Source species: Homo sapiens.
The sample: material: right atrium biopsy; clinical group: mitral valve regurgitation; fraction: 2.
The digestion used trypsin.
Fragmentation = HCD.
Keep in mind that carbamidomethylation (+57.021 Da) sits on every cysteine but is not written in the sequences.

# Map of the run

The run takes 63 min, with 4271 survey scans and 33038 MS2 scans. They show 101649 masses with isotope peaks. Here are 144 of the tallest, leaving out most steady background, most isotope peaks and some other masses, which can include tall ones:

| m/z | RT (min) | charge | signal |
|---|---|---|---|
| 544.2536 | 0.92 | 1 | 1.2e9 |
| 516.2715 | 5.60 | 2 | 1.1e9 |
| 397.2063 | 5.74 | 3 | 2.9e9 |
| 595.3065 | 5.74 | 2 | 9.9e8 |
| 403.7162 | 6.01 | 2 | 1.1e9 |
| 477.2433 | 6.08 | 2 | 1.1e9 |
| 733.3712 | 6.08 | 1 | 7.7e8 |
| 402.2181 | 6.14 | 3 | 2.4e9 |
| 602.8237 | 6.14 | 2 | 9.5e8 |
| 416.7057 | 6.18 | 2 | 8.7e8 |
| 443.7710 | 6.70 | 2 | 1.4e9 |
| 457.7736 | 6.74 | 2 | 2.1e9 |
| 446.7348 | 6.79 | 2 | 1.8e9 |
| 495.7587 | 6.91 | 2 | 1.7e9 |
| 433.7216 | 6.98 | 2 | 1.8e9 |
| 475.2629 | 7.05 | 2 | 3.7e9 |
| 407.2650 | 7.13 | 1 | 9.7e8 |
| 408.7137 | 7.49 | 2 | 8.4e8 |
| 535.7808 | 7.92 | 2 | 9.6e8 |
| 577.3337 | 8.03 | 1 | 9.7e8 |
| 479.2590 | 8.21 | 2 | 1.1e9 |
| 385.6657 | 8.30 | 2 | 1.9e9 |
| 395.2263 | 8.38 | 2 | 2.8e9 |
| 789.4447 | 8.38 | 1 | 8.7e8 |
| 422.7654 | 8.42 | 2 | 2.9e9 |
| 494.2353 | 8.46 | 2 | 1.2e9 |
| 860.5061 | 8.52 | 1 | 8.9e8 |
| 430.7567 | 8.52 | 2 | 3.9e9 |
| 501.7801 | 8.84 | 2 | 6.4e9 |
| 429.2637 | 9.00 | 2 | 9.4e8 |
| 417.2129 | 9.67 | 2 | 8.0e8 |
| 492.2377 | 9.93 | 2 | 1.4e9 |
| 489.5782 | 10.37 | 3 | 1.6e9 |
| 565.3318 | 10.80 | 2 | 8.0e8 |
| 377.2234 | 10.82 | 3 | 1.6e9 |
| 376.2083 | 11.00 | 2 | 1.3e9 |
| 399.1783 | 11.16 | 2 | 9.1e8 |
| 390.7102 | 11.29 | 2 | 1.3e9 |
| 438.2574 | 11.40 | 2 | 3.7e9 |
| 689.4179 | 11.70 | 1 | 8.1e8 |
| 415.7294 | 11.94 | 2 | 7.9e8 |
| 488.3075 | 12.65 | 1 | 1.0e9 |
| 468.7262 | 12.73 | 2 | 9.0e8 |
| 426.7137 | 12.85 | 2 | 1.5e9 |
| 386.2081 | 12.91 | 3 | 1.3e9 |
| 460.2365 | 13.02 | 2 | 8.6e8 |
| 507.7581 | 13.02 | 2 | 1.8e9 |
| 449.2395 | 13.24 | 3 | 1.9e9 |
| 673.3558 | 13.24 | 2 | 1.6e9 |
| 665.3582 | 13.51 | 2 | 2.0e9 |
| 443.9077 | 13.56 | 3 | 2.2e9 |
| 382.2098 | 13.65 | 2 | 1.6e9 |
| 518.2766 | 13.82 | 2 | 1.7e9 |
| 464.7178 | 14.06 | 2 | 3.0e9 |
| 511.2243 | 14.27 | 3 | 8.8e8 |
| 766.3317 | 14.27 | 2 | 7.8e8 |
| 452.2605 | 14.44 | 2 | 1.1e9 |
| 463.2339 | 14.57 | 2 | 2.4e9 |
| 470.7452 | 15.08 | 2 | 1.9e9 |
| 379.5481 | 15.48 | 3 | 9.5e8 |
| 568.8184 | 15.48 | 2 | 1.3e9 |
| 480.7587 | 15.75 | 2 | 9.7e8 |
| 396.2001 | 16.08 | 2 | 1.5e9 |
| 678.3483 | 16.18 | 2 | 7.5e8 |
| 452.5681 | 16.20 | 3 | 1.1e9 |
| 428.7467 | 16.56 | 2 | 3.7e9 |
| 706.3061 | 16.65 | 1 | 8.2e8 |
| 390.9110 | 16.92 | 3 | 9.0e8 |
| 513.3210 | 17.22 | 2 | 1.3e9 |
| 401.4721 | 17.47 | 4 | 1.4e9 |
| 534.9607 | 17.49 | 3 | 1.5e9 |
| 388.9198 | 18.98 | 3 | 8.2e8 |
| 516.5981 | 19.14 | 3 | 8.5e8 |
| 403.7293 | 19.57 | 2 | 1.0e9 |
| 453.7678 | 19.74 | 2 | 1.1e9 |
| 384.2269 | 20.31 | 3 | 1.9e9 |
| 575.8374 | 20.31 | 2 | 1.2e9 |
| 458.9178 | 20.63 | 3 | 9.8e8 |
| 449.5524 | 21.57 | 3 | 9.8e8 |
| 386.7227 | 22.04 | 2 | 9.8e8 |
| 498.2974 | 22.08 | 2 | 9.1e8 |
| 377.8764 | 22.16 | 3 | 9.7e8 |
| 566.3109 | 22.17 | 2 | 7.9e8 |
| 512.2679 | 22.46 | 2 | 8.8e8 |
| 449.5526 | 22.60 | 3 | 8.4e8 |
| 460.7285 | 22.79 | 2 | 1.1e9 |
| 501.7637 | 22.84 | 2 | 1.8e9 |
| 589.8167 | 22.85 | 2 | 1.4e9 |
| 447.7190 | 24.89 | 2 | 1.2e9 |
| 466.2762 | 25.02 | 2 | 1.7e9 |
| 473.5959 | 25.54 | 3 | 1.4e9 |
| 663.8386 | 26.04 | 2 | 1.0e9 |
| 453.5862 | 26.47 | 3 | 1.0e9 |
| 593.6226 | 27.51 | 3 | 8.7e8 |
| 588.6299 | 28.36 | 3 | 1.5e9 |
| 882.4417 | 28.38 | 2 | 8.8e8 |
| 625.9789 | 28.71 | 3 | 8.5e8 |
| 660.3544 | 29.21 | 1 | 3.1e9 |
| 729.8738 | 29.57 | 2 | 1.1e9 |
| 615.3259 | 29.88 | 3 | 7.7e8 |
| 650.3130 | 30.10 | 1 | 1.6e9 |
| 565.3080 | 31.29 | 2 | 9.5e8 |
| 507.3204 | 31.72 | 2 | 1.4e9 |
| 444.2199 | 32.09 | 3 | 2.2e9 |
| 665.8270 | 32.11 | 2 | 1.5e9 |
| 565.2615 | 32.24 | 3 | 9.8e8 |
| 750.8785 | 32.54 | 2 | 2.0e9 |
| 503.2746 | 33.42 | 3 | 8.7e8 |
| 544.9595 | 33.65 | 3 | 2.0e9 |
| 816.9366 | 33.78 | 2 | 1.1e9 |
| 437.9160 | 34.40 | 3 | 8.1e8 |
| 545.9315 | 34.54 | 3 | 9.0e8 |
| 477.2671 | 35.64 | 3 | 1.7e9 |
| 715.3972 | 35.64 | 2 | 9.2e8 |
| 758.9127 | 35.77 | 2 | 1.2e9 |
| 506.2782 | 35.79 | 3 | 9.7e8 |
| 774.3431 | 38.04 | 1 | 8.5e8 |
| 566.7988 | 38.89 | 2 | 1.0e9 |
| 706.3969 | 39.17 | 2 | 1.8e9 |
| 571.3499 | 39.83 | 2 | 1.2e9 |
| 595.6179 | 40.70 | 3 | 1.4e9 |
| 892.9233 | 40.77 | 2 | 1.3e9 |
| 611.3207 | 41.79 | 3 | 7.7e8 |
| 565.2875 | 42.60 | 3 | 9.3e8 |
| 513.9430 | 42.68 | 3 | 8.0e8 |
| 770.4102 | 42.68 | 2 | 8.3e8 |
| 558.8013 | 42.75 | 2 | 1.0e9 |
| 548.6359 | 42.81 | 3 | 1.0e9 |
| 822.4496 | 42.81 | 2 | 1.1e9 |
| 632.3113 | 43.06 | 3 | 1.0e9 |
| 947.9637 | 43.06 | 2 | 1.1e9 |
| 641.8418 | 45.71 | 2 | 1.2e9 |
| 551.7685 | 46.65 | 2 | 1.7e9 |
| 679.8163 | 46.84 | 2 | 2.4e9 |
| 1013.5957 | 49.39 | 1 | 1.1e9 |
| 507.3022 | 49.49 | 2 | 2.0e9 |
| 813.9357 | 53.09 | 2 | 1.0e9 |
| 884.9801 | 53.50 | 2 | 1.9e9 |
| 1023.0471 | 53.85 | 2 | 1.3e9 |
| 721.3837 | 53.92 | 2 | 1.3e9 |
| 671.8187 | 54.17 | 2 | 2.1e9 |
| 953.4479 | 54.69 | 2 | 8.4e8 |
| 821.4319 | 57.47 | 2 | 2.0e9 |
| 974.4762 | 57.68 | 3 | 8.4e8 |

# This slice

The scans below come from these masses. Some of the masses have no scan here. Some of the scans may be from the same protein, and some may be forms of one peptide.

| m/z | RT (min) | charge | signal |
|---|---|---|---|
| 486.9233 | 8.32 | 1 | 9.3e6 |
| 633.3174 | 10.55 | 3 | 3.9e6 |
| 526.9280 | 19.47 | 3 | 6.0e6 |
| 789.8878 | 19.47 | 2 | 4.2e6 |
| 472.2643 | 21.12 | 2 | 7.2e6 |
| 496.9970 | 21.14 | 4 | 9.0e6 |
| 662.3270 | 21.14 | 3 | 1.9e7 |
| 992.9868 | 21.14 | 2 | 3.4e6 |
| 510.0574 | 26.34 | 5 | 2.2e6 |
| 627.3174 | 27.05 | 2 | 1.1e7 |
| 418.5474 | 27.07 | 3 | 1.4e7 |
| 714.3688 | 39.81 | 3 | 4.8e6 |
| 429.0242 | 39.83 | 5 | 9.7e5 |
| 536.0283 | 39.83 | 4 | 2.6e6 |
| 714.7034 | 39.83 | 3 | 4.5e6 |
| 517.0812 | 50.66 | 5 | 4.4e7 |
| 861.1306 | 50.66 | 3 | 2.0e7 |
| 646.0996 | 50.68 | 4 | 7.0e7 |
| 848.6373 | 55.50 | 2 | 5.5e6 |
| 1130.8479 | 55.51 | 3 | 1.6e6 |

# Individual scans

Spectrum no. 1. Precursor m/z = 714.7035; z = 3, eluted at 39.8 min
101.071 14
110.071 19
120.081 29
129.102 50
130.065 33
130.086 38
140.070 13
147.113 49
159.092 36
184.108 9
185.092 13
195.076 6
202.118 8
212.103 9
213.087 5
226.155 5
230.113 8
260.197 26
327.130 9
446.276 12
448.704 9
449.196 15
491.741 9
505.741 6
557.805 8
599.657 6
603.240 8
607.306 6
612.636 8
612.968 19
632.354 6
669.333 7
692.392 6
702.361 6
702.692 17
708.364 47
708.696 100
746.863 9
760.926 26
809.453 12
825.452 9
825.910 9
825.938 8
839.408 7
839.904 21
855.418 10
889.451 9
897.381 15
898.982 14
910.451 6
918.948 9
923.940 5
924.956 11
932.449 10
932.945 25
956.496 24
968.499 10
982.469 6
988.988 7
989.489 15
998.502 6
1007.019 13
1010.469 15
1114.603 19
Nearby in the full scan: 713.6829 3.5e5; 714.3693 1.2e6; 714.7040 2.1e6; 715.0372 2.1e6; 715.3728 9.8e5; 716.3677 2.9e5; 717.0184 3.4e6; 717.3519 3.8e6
Call: QTDFEHRIPKEQWWLK via the M+1 peak
Posterior probability: 0.99
Other candidates: none
Protein: ATP-dependent 6-phosphofructokinase, muscle type (PFKM, P08237) (or a close relative)
Fragment ions:
- a1, 101.071
- imm(H), 110.071
- imm(F), 120.081
- y1-H2O, 129.102
- y1-NH3, 130.086
- y1, 147.113
- imm(W), 159.092
- a2, 202.118
- b2-H2O, 212.103
- b2-NH3, 213.087
- internal-PK, 226.155
- b2, 230.113
- y2, 260.197
- b3-H2O, 327.130
- y3, 446.276
- b7-H2O^2, 448.704
- b7-NH3^2, 449.196
- b8-NH3^2, 505.741
- y8^2, 557.805
- y13^3, 599.657
- b5-H2O, 603.240
- y4, 632.354
- internal-PKEQW, 669.333
- y10^2, 692.392
- precursor-H2O^3, 708.364
- precursor-NH3^3, 708.696
- b12-NH3^2, 746.863
- y11^2, 760.926
- y12^2, 825.452
- b13-H2O^2, 839.408
- b13-NH3^2, 839.904
- internal-PKEQWW, 855.418
- y6, 889.451
- b7-NH3, 897.381
- y13^2, 898.982
- b14-H2O^2, 932.449
- b14-NH3^2, 932.945
- y14^2, 956.496
- b15-H2O^2, 988.988
- b15-NH3^2, 989.489
- y15-NH3^2, 998.502
- y15^2, 1007.019
- b8-NH3, 1010.469
- y8, 1114.603

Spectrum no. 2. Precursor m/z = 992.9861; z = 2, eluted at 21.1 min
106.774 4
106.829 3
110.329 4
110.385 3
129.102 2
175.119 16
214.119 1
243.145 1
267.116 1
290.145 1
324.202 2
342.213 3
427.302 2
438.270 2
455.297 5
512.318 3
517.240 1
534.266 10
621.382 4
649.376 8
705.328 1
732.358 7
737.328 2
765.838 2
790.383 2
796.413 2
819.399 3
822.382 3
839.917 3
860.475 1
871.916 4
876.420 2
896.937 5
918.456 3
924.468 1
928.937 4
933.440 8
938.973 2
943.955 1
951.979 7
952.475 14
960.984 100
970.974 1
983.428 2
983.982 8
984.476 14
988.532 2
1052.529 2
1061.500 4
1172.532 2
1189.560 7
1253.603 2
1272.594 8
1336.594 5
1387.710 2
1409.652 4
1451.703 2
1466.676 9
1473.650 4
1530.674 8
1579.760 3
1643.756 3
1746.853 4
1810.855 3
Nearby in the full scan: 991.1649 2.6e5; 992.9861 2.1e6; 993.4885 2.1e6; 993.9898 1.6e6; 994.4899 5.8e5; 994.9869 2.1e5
Call: KNVLGHM(ox)QQGGSPTPFDR
Posterior probability: 0.99
Other candidates: none
Protein: ATP-dependent 6-phosphofructokinase, muscle type (PFKM, P08237)
Fragment ions:
- y1, 175.119
- internal-NV, 214.119
- b2, 243.145
- y2, 290.145
- b3-H2O, 324.202
- b3, 342.213
- a4, 427.302
- b4-NH3, 438.270
- b4, 455.297
- b5, 512.318
- y4-NH3, 517.240
- y4, 534.266
- a6, 621.382
- b6, 649.376
- y13-CH4SO^2, 705.328
- y13^2, 737.328
- y14^2, 765.838
- y15-CH4SO^2, 790.383
- b7, 796.413
- y7, 819.399
- y15^2, 822.382
- y16-CH4SO^2, 839.917
- b8-CH4SO, 860.475
- y16^2, 871.916
- y8, 876.420
- y17-CH4SO^2, 896.937
- b8, 924.468
- y17^2, 928.937
- y9, 933.440
- precursor-CH4SO^2, 960.984
- precursor-H2O^2, 983.982
- precursor-NH3^2, 984.476
- b9-CH4SO, 988.532
- b9, 1052.529
- y10, 1061.500
- y11-NH3, 1172.532
- y11, 1189.560
- b12, 1253.603
- y12-CH4SO, 1272.594
- y12, 1336.594
- b14-CH4SO, 1387.710
- y13-CH4SO, 1409.652
- b14, 1451.703
- y14-CH4SO, 1466.676
- y13, 1473.650
- y14, 1530.674
- y15-CH4SO, 1579.760
- y15, 1643.756
- b17-CH4SO, 1746.853
- b17, 1810.855

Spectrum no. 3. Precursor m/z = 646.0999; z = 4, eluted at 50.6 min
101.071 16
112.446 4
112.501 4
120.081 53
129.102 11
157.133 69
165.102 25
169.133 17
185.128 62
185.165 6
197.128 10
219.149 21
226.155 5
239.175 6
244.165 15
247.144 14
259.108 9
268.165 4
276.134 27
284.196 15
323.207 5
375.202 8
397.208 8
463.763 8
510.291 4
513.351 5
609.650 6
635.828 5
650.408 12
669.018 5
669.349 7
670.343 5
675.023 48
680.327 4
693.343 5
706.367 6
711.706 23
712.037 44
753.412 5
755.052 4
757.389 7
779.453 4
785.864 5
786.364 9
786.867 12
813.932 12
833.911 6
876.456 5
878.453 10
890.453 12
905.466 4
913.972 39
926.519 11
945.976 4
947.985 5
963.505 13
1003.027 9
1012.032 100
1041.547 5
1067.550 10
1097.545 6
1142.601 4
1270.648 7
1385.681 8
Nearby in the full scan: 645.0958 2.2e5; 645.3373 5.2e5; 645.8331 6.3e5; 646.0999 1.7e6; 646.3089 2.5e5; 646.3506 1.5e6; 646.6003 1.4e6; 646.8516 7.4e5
Call: ALVFQPVAELKDQTDFEHRIPK
Posterior probability: 0.99
Other candidates: none
Protein: ATP-dependent 6-phosphofructokinase, muscle type (PFKM, P08237)
Fragment ions:
- imm(Q), 101.071
- imm(F), 120.081
- y1-H2O, 129.102
- a2, 157.133
- internal-PV-CO, 169.133
- b2, 185.128
- internal-PV, 197.128
- internal-VF-CO, 219.149
- y2-H2O, 226.155
- y2, 244.165
- internal-VF, 247.144
- internal-PVA, 268.165
- internal-FQ, 276.134
- b3, 284.196
- internal-VFQ, 375.202
- internal-PVAE, 397.208
- y7^2, 463.763
- internal-PVAEL, 510.291
- y4, 513.351
- y15^3, 609.650
- y10^2, 635.828
- y5, 650.408
- y17^3, 675.023
- y11^2, 693.343
- y12^2, 757.389
- y6, 779.453
- y13^2, 813.932
- y14^2, 878.453
- y15-NH3^2, 905.466
- y15^2, 913.972
- y7, 926.519
- y16^2, 963.505
- y17-H2O^2, 1003.027
- y17^2, 1012.032
- y8, 1041.547
- y18-NH3^2, 1067.550
- y9, 1142.601
- y10, 1270.648
- y11, 1385.681

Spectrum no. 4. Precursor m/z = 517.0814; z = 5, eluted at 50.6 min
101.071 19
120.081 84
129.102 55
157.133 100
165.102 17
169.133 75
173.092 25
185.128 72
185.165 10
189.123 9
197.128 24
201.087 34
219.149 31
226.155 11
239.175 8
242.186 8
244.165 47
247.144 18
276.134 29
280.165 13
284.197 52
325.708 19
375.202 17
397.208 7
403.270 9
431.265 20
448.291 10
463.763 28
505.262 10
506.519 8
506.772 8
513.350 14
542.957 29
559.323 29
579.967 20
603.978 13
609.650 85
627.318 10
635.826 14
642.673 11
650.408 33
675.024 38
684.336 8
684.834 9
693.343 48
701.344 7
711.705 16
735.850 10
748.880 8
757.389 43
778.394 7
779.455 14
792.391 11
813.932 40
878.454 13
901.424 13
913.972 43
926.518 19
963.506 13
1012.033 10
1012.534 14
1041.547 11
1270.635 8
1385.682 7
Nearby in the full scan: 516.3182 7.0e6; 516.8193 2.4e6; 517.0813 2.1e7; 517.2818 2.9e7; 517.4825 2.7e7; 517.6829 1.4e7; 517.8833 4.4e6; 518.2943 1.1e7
Same neutral mass as scan 3, in a different charge state and at about the same time. Recurring here: scan 3's y12^2, y13^2, y14^2, y15^2, y15^3, y16^2, y17^2 and y17^3.
Call: ALVFQPVAELKDQTDFEHRIPK
Posterior probability: 0.99
Other candidates: none
Protein: ATP-dependent 6-phosphofructokinase, muscle type (PFKM, P08237)
Fragment ions:
- imm(Q), 101.071
- imm(F), 120.081
- y1-H2O, 129.102
- a2, 157.133
- internal-PV-CO, 169.133
- internal-AE-CO, 173.092
- b2, 185.128
- internal-PV, 197.128
- internal-AE, 201.087
- internal-VF-CO, 219.149
- y2-H2O, 226.155
- internal-LK, 242.186
- y2, 244.165
- internal-VF, 247.144
- internal-FQ, 276.134
- b3, 284.197
- y5^2, 325.708
- internal-VFQ, 375.202
- internal-PVAE, 397.208
- a4, 403.270
- b4, 431.265
- y7^2, 463.763
- y12^3, 505.262
- y4, 513.350
- y13^3, 542.957
- b5, 559.323
- y15^3, 609.650
- y10-NH3^2, 627.318
- y10^2, 635.826
- y16^3, 642.673
- y5, 650.408
- y17^3, 675.024
- y11-H2O^2, 684.336
- y11-NH3^2, 684.834
- y11^2, 693.343
- y12-NH3^2, 748.880
- y12^2, 757.389
- y6, 779.455
- y13^2, 813.932
- y14^2, 878.454
- y15^2, 913.972
- y7, 926.518
- y16^2, 963.506
- y17^2, 1012.033
- y17^2 iso1, 1012.534
- y8, 1041.547
- y11, 1385.682

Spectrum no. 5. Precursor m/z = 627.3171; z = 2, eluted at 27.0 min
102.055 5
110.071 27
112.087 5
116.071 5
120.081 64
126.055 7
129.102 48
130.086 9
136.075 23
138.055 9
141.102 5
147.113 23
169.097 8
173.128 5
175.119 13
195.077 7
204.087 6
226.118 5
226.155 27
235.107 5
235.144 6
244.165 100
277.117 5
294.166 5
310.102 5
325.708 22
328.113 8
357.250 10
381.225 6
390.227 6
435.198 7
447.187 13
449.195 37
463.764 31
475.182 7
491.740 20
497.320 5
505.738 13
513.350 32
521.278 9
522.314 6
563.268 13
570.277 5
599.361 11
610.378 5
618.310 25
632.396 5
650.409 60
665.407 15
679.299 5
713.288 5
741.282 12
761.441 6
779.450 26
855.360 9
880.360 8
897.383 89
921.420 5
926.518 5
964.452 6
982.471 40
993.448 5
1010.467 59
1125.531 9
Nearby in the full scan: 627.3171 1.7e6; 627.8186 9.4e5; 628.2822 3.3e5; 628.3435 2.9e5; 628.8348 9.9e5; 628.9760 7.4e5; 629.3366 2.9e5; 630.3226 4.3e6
Compared with scan 3, this peptide measures about 1327.75 Da lighter. The peaks in common include that scan's y2, y4, y5, y6, y7 and y7^2.
Call: (pyro)-QTDFEHRIPK
Posterior probability: 0.99
Other candidates: none
Protein: ATP-dependent 6-phosphofructokinase, muscle type (PFKM, P08237) (or a close relative)
Fragment ions:
- imm(E), 102.055
- imm(H), 110.071
- imm(R-NH3), 112.087
- imm(F), 120.081
- y1-H2O, 129.102
- y1-NH3, 130.086
- y1, 147.113
- b2-H2O, 195.077
- y2-H2O, 226.155
- y2, 244.165
- internal-FE, 277.117
- internal-HR, 294.166
- b3-H2O, 310.102
- y5^2, 325.708
- b3, 328.113
- y3, 357.250
- y6-H2O^2, 381.225
- y6^2, 390.227
- a4, 447.187
- b7^2, 449.195
- y7^2, 463.764
- b4, 475.182
- b8^2, 505.738
- y4, 513.350
- y8^2, 521.278
- internal-FEHR, 570.277
- precursor-H2O^2, 618.310
- y5, 650.409
- a6, 713.288
- b6, 741.282
- y6-H2O, 761.441
- y6, 779.450
- b7-NH3, 880.360
- b7, 897.383
- y7, 926.518
- a8, 982.471
- b8-NH3, 993.448
- b8, 1010.467

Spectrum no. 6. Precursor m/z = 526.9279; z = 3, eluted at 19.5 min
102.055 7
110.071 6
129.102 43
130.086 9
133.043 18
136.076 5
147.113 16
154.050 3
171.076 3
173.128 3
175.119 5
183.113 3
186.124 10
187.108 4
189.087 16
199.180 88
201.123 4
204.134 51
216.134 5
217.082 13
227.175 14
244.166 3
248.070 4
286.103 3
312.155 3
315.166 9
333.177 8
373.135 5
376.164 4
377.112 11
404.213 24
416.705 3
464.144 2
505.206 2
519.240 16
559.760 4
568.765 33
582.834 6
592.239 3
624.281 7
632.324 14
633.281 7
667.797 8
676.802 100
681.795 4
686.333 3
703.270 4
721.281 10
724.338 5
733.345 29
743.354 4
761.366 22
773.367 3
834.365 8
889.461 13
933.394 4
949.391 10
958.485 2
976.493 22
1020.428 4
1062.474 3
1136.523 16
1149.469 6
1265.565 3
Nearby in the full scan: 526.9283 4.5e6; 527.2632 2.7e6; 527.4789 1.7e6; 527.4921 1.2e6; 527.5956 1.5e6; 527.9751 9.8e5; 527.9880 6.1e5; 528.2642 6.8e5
Call: IISECSKEIDAEGK
Posterior probability: 0.99
Other candidates: none
Protein: Mitochondrial import receptor subunit TOM70 (TOMM70, O94826)
Fragment ions:
- imm(E), 102.055
- y1-H2O, 129.102
- y1-NH3, 130.086
- imm(C(cam)), 133.043
- y1, 147.113
- internal-IS-CO, 173.128
- internal-IS-H2O, 183.113
- y2-H2O, 186.124
- y2-NH3, 187.108
- internal-SE-CO, 189.087
- a2, 199.180
- internal-IS, 201.123
- y2, 204.134
- internal-SK, 216.134
- internal-SE, 217.082
- b2, 227.175
- internal-CS, 248.070
- y3-H2O, 315.166
- y3, 333.177
- internal-DAEG, 373.135
- internal-CSK, 376.164
- internal-SEC, 377.112
- y4, 404.213
- internal-SECS, 464.144
- internal-ECSK, 505.206
- y5, 519.240
- y10-H2O^2, 559.760
- y10^2, 568.765
- y11-H2O^2, 624.281
- y6, 632.324
- y11^2, 633.281
- y12-H2O^2, 667.797
- y12^2, 676.802
- y13-H2O^2, 724.338
- y13^2, 733.345
- y7-H2O, 743.354
- y7, 761.366
- y8, 889.461
- y9-H2O, 958.485
- y9, 976.493
- y10, 1136.523
- y11, 1265.565

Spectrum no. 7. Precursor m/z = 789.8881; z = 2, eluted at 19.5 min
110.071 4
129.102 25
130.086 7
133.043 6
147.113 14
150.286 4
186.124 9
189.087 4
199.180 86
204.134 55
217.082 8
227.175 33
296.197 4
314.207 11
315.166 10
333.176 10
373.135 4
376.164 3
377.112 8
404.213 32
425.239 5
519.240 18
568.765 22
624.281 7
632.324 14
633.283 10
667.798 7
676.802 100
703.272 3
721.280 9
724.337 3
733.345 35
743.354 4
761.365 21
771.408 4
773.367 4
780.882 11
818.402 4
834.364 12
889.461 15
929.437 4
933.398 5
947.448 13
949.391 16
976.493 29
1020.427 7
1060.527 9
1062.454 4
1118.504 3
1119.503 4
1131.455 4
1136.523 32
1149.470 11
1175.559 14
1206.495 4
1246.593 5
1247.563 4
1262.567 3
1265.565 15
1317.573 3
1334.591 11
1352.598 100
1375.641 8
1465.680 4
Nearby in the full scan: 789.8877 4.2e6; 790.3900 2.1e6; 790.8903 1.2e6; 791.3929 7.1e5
The same neutral mass as scan 6, at another charge and at about the same time. The peaks in common include that scan's y8, y9, y10, y10^2, y11, y11^2, y12^2 and y13^2.
Call: IISECSKEIDAEGK
Posterior probability: 0.99
Other candidates: none
Protein: Mitochondrial import receptor subunit TOM70 (TOMM70, O94826)
Fragment ions:
- y1-H2O, 129.102
- y1-NH3, 130.086
- imm(C(cam)), 133.043
- y1, 147.113
- y2-H2O, 186.124
- internal-SE-CO, 189.087
- a2, 199.180
- y2, 204.134
- internal-SE, 217.082
- b2, 227.175
- b3-H2O, 296.197
- b3, 314.207
- y3-H2O, 315.166
- y3, 333.176
- internal-DAEG, 373.135
- internal-CSK, 376.164
- internal-SEC, 377.112
- y4, 404.213
- b4-H2O, 425.239
- y5, 519.240
- y10^2, 568.765
- y11-H2O^2, 624.281
- y6, 632.324
- y11^2, 633.283
- y12-H2O^2, 667.798
- y12^2, 676.802
- y13-H2O^2, 724.337
- y13^2, 733.345
- y7-H2O, 743.354
- y7, 761.365
- precursor-H2O^2, 780.882
- b7, 818.402
- y8, 889.461
- b8-H2O, 929.437
- b8, 947.448
- y9, 976.493
- b9, 1060.527
- y10-H2O, 1118.504
- y10-NH3, 1119.503
- y10, 1136.523
- b10, 1175.559
- b11, 1246.593
- y11-H2O, 1247.563
- y11, 1265.565
- y12-H2O, 1334.591
- y12, 1352.598
- b12, 1375.641
- y13, 1465.680

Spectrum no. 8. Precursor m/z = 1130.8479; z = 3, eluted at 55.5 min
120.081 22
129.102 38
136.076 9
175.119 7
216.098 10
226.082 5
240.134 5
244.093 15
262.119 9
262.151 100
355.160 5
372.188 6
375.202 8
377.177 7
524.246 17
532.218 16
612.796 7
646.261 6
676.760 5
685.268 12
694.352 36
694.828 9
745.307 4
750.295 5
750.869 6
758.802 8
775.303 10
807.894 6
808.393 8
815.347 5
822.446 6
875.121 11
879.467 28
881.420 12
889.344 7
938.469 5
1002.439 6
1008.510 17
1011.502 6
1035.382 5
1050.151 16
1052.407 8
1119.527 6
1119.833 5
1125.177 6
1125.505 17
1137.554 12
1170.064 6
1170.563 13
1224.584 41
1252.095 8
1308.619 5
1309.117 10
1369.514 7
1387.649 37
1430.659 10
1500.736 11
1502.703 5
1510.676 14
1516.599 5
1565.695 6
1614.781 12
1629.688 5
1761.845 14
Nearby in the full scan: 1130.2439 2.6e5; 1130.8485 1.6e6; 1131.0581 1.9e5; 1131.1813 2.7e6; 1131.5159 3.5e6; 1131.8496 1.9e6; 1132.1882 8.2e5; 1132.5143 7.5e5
Call: NEKCNENYTTDFIFNLYSEEGKGIFDSR
Posterior probability: 0.99
Other candidates: none
Protein: ATP-dependent 6-phosphofructokinase, muscle type (PFKM, P08237)
Fragment ions:
- imm(F), 120.081
- imm(Y), 136.076
- y1, 175.119
- a2, 216.098
- b2-H2O, 226.082
- b2, 244.093
- internal-FN, 262.119
- y2, 262.151
- b3-NH3, 355.160
- b3, 372.188
- internal-IFN, 375.202
- y3, 377.177
- y4, 524.246
- b4, 532.218
- y11^2, 612.796
- b5, 646.261
- b11-NH3^2, 676.760
- b11^2, 685.268
- y6, 694.352
- b12-NH3^2, 750.295
- y13^2, 750.869
- b12^2, 758.802
- b6, 775.303
- y14^2, 807.894
- y14^2 iso1, 808.393
- b13^2, 815.347
- y7, 822.446
- y8, 879.467
- y15^2, 881.420
- b7, 889.344
- b16^2, 1002.439
- y9, 1008.510
- y17^2, 1011.502
- b8-NH3, 1035.382
- b8, 1052.407
- precursor-NH3^3, 1125.177
- precursor-NH3^3 iso1, 1125.505
- y10, 1137.554
- y20^2, 1170.064
- y20^2 iso1, 1170.563
- y11, 1224.584
- y22^2, 1308.619
- y22^2 iso1, 1309.117
- y12, 1387.649
- y13, 1500.736
- b12, 1516.599
- y26-NH3^2, 1565.695
- y14, 1614.781
- b13, 1629.688
- y15, 1761.845

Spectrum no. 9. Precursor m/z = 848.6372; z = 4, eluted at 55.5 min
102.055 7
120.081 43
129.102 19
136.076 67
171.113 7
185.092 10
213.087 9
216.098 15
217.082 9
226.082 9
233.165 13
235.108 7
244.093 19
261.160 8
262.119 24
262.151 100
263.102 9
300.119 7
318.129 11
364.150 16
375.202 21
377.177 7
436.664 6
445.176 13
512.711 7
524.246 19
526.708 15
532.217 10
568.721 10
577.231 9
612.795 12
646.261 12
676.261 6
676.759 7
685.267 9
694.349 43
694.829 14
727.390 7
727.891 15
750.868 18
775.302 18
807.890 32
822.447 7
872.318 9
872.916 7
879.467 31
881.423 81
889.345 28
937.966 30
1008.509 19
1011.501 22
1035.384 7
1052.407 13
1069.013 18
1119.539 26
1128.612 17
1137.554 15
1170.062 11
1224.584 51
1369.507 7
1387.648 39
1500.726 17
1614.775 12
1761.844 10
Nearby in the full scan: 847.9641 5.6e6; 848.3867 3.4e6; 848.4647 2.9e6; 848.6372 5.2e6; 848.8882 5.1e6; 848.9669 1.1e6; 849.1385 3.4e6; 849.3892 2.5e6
Call: NEKCNENYTTDFIFNLYSEEGKGIFDSR via the M+1 peak
Posterior probability: 0.99
Other candidates: none
Protein: ATP-dependent 6-phosphofructokinase, muscle type (PFKM, P08237)
Fragment ions:
- imm(E), 102.055
- imm(F), 120.081
- imm(Y), 136.076
- internal-GI, 171.113
- a2, 216.098
- internal-TD, 217.082
- b2-H2O, 226.082
- internal-FI-CO, 233.165
- internal-DF-CO, 235.108
- b2, 244.093
- internal-FI, 261.160
- internal-FN, 262.119
- y2, 262.151
- internal-DF, 263.102
- internal-TTD-H2O, 300.119
- internal-TTD, 318.129
- internal-TDF, 364.150
- internal-IFN, 375.202
- y3, 377.177
- b7-NH3^2, 436.664
- b7^2, 445.176
- y4, 524.246
- b8^2, 526.708
- b4, 532.217
- b9-NH3^2, 568.721
- b9^2, 577.231
- y11^2, 612.795
- b5, 646.261
- b11-H2O^2, 676.261
- b11-NH3^2, 676.759
- b11^2, 685.267
- y6, 694.349
- y13^2, 750.868
- b6, 775.302
- y14^2, 807.890
- y7, 822.447
- b7-NH3, 872.318
- y15-NH3^2, 872.916
- y8, 879.467
- y15^2, 881.423
- b7, 889.345
- y16^2, 937.966
- y9, 1008.509
- y17^2, 1011.501
- b8-NH3, 1035.384
- b8, 1052.407
- y18^2, 1069.013
- y19^2, 1119.539
- y10, 1137.554
- y20^2, 1170.062
- y11, 1224.584
- y12, 1387.648
- y13, 1500.726
- y14, 1614.775
- y15, 1761.844

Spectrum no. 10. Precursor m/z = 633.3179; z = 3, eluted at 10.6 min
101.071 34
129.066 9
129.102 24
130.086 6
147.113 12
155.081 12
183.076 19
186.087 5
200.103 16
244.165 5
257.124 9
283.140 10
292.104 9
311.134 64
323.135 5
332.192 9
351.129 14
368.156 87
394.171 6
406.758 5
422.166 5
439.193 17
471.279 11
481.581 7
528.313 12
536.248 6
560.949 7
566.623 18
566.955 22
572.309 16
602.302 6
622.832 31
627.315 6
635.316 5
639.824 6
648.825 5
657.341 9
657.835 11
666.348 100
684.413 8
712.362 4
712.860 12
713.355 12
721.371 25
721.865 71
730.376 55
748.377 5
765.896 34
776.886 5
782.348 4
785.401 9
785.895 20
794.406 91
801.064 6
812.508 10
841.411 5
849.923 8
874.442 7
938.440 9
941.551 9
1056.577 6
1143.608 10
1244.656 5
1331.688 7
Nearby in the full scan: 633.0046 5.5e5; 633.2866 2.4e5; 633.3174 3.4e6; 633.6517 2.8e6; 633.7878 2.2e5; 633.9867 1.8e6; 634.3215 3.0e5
Call: (pyro)-QAQGAQSTSDEKRPVGQK
Posterior probability: 0.99
Other candidates: none
Protein: Phosphatidylinositol 4-phosphate 5-kinase type-1 gamma (PIP5K1C, O60331)
Fragment ions:
- imm(Q), 101.071
- internal-GA, 129.066
- y1-H2O, 129.102
- y1-NH3, 130.086
- y1, 147.113
- a2, 155.081
- b2, 183.076
- internal-QG, 186.087
- internal-AQ, 200.103
- internal-AQG, 257.124
- a3, 283.140
- b3, 311.134
- y3, 332.192
- b4-NH3, 351.129
- b4, 368.156
- y7^2, 406.758
- b5-NH3, 422.166
- b5, 439.193
- y8^2, 471.279
- y5, 528.313
- y10^2, 572.309
- y11^2, 622.832
- precursor-H2O^3, 627.315
- y12-H2O^2, 657.341
- y12-NH3^2, 657.835
- y12^2, 666.348
- y6, 684.413
- y13-H2O^2, 721.371
- y13-NH3^2, 721.865
- y13^2, 730.376
- y14^2, 765.896
- y15-H2O^2, 785.401
- y15-NH3^2, 785.895
- y15^2, 794.406
- y7, 812.508
- y16-NH3^2, 849.923
- y8, 941.551
- y9, 1056.577
- y10, 1143.608
- y11, 1244.656
- y12, 1331.688

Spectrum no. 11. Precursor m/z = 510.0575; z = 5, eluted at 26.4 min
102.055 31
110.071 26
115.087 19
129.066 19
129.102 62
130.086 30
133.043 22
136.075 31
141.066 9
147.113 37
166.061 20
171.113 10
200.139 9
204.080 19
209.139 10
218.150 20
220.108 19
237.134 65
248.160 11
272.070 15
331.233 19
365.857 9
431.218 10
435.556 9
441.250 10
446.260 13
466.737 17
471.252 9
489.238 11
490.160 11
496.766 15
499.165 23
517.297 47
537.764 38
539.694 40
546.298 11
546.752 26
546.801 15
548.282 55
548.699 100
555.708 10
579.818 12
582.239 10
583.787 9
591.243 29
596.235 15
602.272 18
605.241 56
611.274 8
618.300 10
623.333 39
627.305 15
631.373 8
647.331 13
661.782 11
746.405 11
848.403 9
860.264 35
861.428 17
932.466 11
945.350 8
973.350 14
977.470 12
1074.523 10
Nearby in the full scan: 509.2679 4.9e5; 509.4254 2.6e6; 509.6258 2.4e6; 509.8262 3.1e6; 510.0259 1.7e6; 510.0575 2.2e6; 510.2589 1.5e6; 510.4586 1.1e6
Call: KNVLGHM(ox)QQGGSPTPFDRNFATK
Posterior probability: 0.90
Other candidates: none
Protein: ATP-dependent 6-phosphofructokinase, muscle type (PFKM, P08237)
Fragment ions:
- imm(H), 110.071
- y1-H2O, 129.102
- y1-NH3, 130.086
- y1, 147.113
- y2, 248.160
- y9^3, 365.857
- y9^2, 548.282
- b11^2, 583.787
- b12-H2O^2, 618.300
- b12^2, 627.305
- y11^2, 647.331

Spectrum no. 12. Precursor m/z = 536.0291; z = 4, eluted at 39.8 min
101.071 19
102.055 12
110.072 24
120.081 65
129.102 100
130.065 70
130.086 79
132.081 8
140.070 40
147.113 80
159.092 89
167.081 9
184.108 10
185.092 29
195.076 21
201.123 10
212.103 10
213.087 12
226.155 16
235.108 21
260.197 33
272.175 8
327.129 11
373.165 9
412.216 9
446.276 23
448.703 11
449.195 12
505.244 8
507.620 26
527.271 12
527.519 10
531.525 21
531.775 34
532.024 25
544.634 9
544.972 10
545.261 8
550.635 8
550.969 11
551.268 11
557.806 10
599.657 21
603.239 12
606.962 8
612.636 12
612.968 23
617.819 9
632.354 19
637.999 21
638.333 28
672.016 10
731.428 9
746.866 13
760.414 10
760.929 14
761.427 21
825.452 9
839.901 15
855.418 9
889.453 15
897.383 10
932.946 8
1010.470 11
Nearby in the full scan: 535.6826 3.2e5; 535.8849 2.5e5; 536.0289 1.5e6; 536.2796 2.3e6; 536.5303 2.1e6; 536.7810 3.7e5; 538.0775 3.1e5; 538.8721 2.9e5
Call: QTDFEHRIPKEQWWLK
Posterior probability: 0.99
Other candidates: none
Protein: ATP-dependent 6-phosphofructokinase, muscle type (PFKM, P08237) (or a close relative)
Fragment ions:
- a1, 101.071
- imm(E), 102.055
- imm(H), 110.072
- imm(F), 120.081
- y1-H2O, 129.102
- y1-NH3, 130.086
- y1, 147.113
- imm(W), 159.092
- b2-H2O, 212.103
- b2-NH3, 213.087
- internal-PK, 226.155
- y2, 260.197
- b3-H2O, 327.129
- internal-WW, 373.165
- y3, 446.276
- b7-H2O^2, 448.703
- b7-NH3^2, 449.195
- b8-H2O^2, 505.244
- y11^3, 507.620
- precursor-H2O^4, 531.525
- precursor-NH3^4, 531.775
- precursor-NH3^4 iso1, 532.024
- y12^3, 550.635
- y12^3 iso1, 550.969
- y8^2, 557.806
- y13^3, 599.657
- b5-H2O, 603.239
- b10-H2O^2, 617.819
- y4, 632.354
- y14^3, 637.999
- y14^3 iso1, 638.333
- b12-NH3^2, 746.866
- y5, 760.414
- y11^2, 760.929
- y11^2 iso1, 761.427
- y12^2, 825.452
- b13-NH3^2, 839.901
- internal-PKEQWW, 855.418
- y6, 889.453
- b7-NH3, 897.383
- b14-NH3^2, 932.946
- b8-NH3, 1010.470

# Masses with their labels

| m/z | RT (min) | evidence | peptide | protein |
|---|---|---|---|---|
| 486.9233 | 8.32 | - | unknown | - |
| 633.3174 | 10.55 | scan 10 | (pyro)-QAQGAQSTSDEKRPVGQK | PIP5K1C |
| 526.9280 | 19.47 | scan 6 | IISECSKEIDAEGK | TOMM70 |
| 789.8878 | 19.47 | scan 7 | IISECSKEIDAEGK | TOMM70 |
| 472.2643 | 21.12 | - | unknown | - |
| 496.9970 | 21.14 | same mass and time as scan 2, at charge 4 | KNVLGHM(ox)QQGGSPTPFDR | PFKM |
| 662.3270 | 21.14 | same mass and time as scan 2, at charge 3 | KNVLGHM(ox)QQGGSPTPFDR | PFKM |
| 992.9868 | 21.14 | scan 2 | KNVLGHM(ox)QQGGSPTPFDR | PFKM |
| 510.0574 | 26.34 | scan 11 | KNVLGHM(ox)QQGGSPTPFDRNFATK | PFKM |
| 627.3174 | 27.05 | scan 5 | (pyro)-QTDFEHRIPK | PFKM (or a close relative) |
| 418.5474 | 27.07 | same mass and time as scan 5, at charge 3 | (pyro)-QTDFEHRIPK | PFKM (or a close relative) |
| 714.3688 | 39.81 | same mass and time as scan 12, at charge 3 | QTDFEHRIPKEQWWLK | PFKM (or a close relative) |
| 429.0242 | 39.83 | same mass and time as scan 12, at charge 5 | QTDFEHRIPKEQWWLK | PFKM (or a close relative) |
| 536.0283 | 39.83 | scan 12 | QTDFEHRIPKEQWWLK | PFKM (or a close relative) |
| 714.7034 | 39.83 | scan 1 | QTDFEHRIPKEQWWLK via the M+1 peak | PFKM (or a close relative) |
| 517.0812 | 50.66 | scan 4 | ALVFQPVAELKDQTDFEHRIPK | PFKM |
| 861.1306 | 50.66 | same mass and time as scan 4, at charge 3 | ALVFQPVAELKDQTDFEHRIPK | PFKM |
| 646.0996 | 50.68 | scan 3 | ALVFQPVAELKDQTDFEHRIPK | PFKM |
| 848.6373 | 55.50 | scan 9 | NEKCNENYTTDFIFNLYSEEGKGIFDSR via the M+1 peak | PFKM |
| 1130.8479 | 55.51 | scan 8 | NEKCNENYTTDFIFNLYSEEGKGIFDSR | PFKM |

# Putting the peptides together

- Scans 1, 2, 3, 4, 5, 8, 9, 11 and 12: 6 peptides of ATP-dependent 6-phosphofructokinase, muscle type (PFKM, P08237). These scans cover residues 628-678 and 717-744 of its 780 residues. 2 of the peptides could also come from a close relative.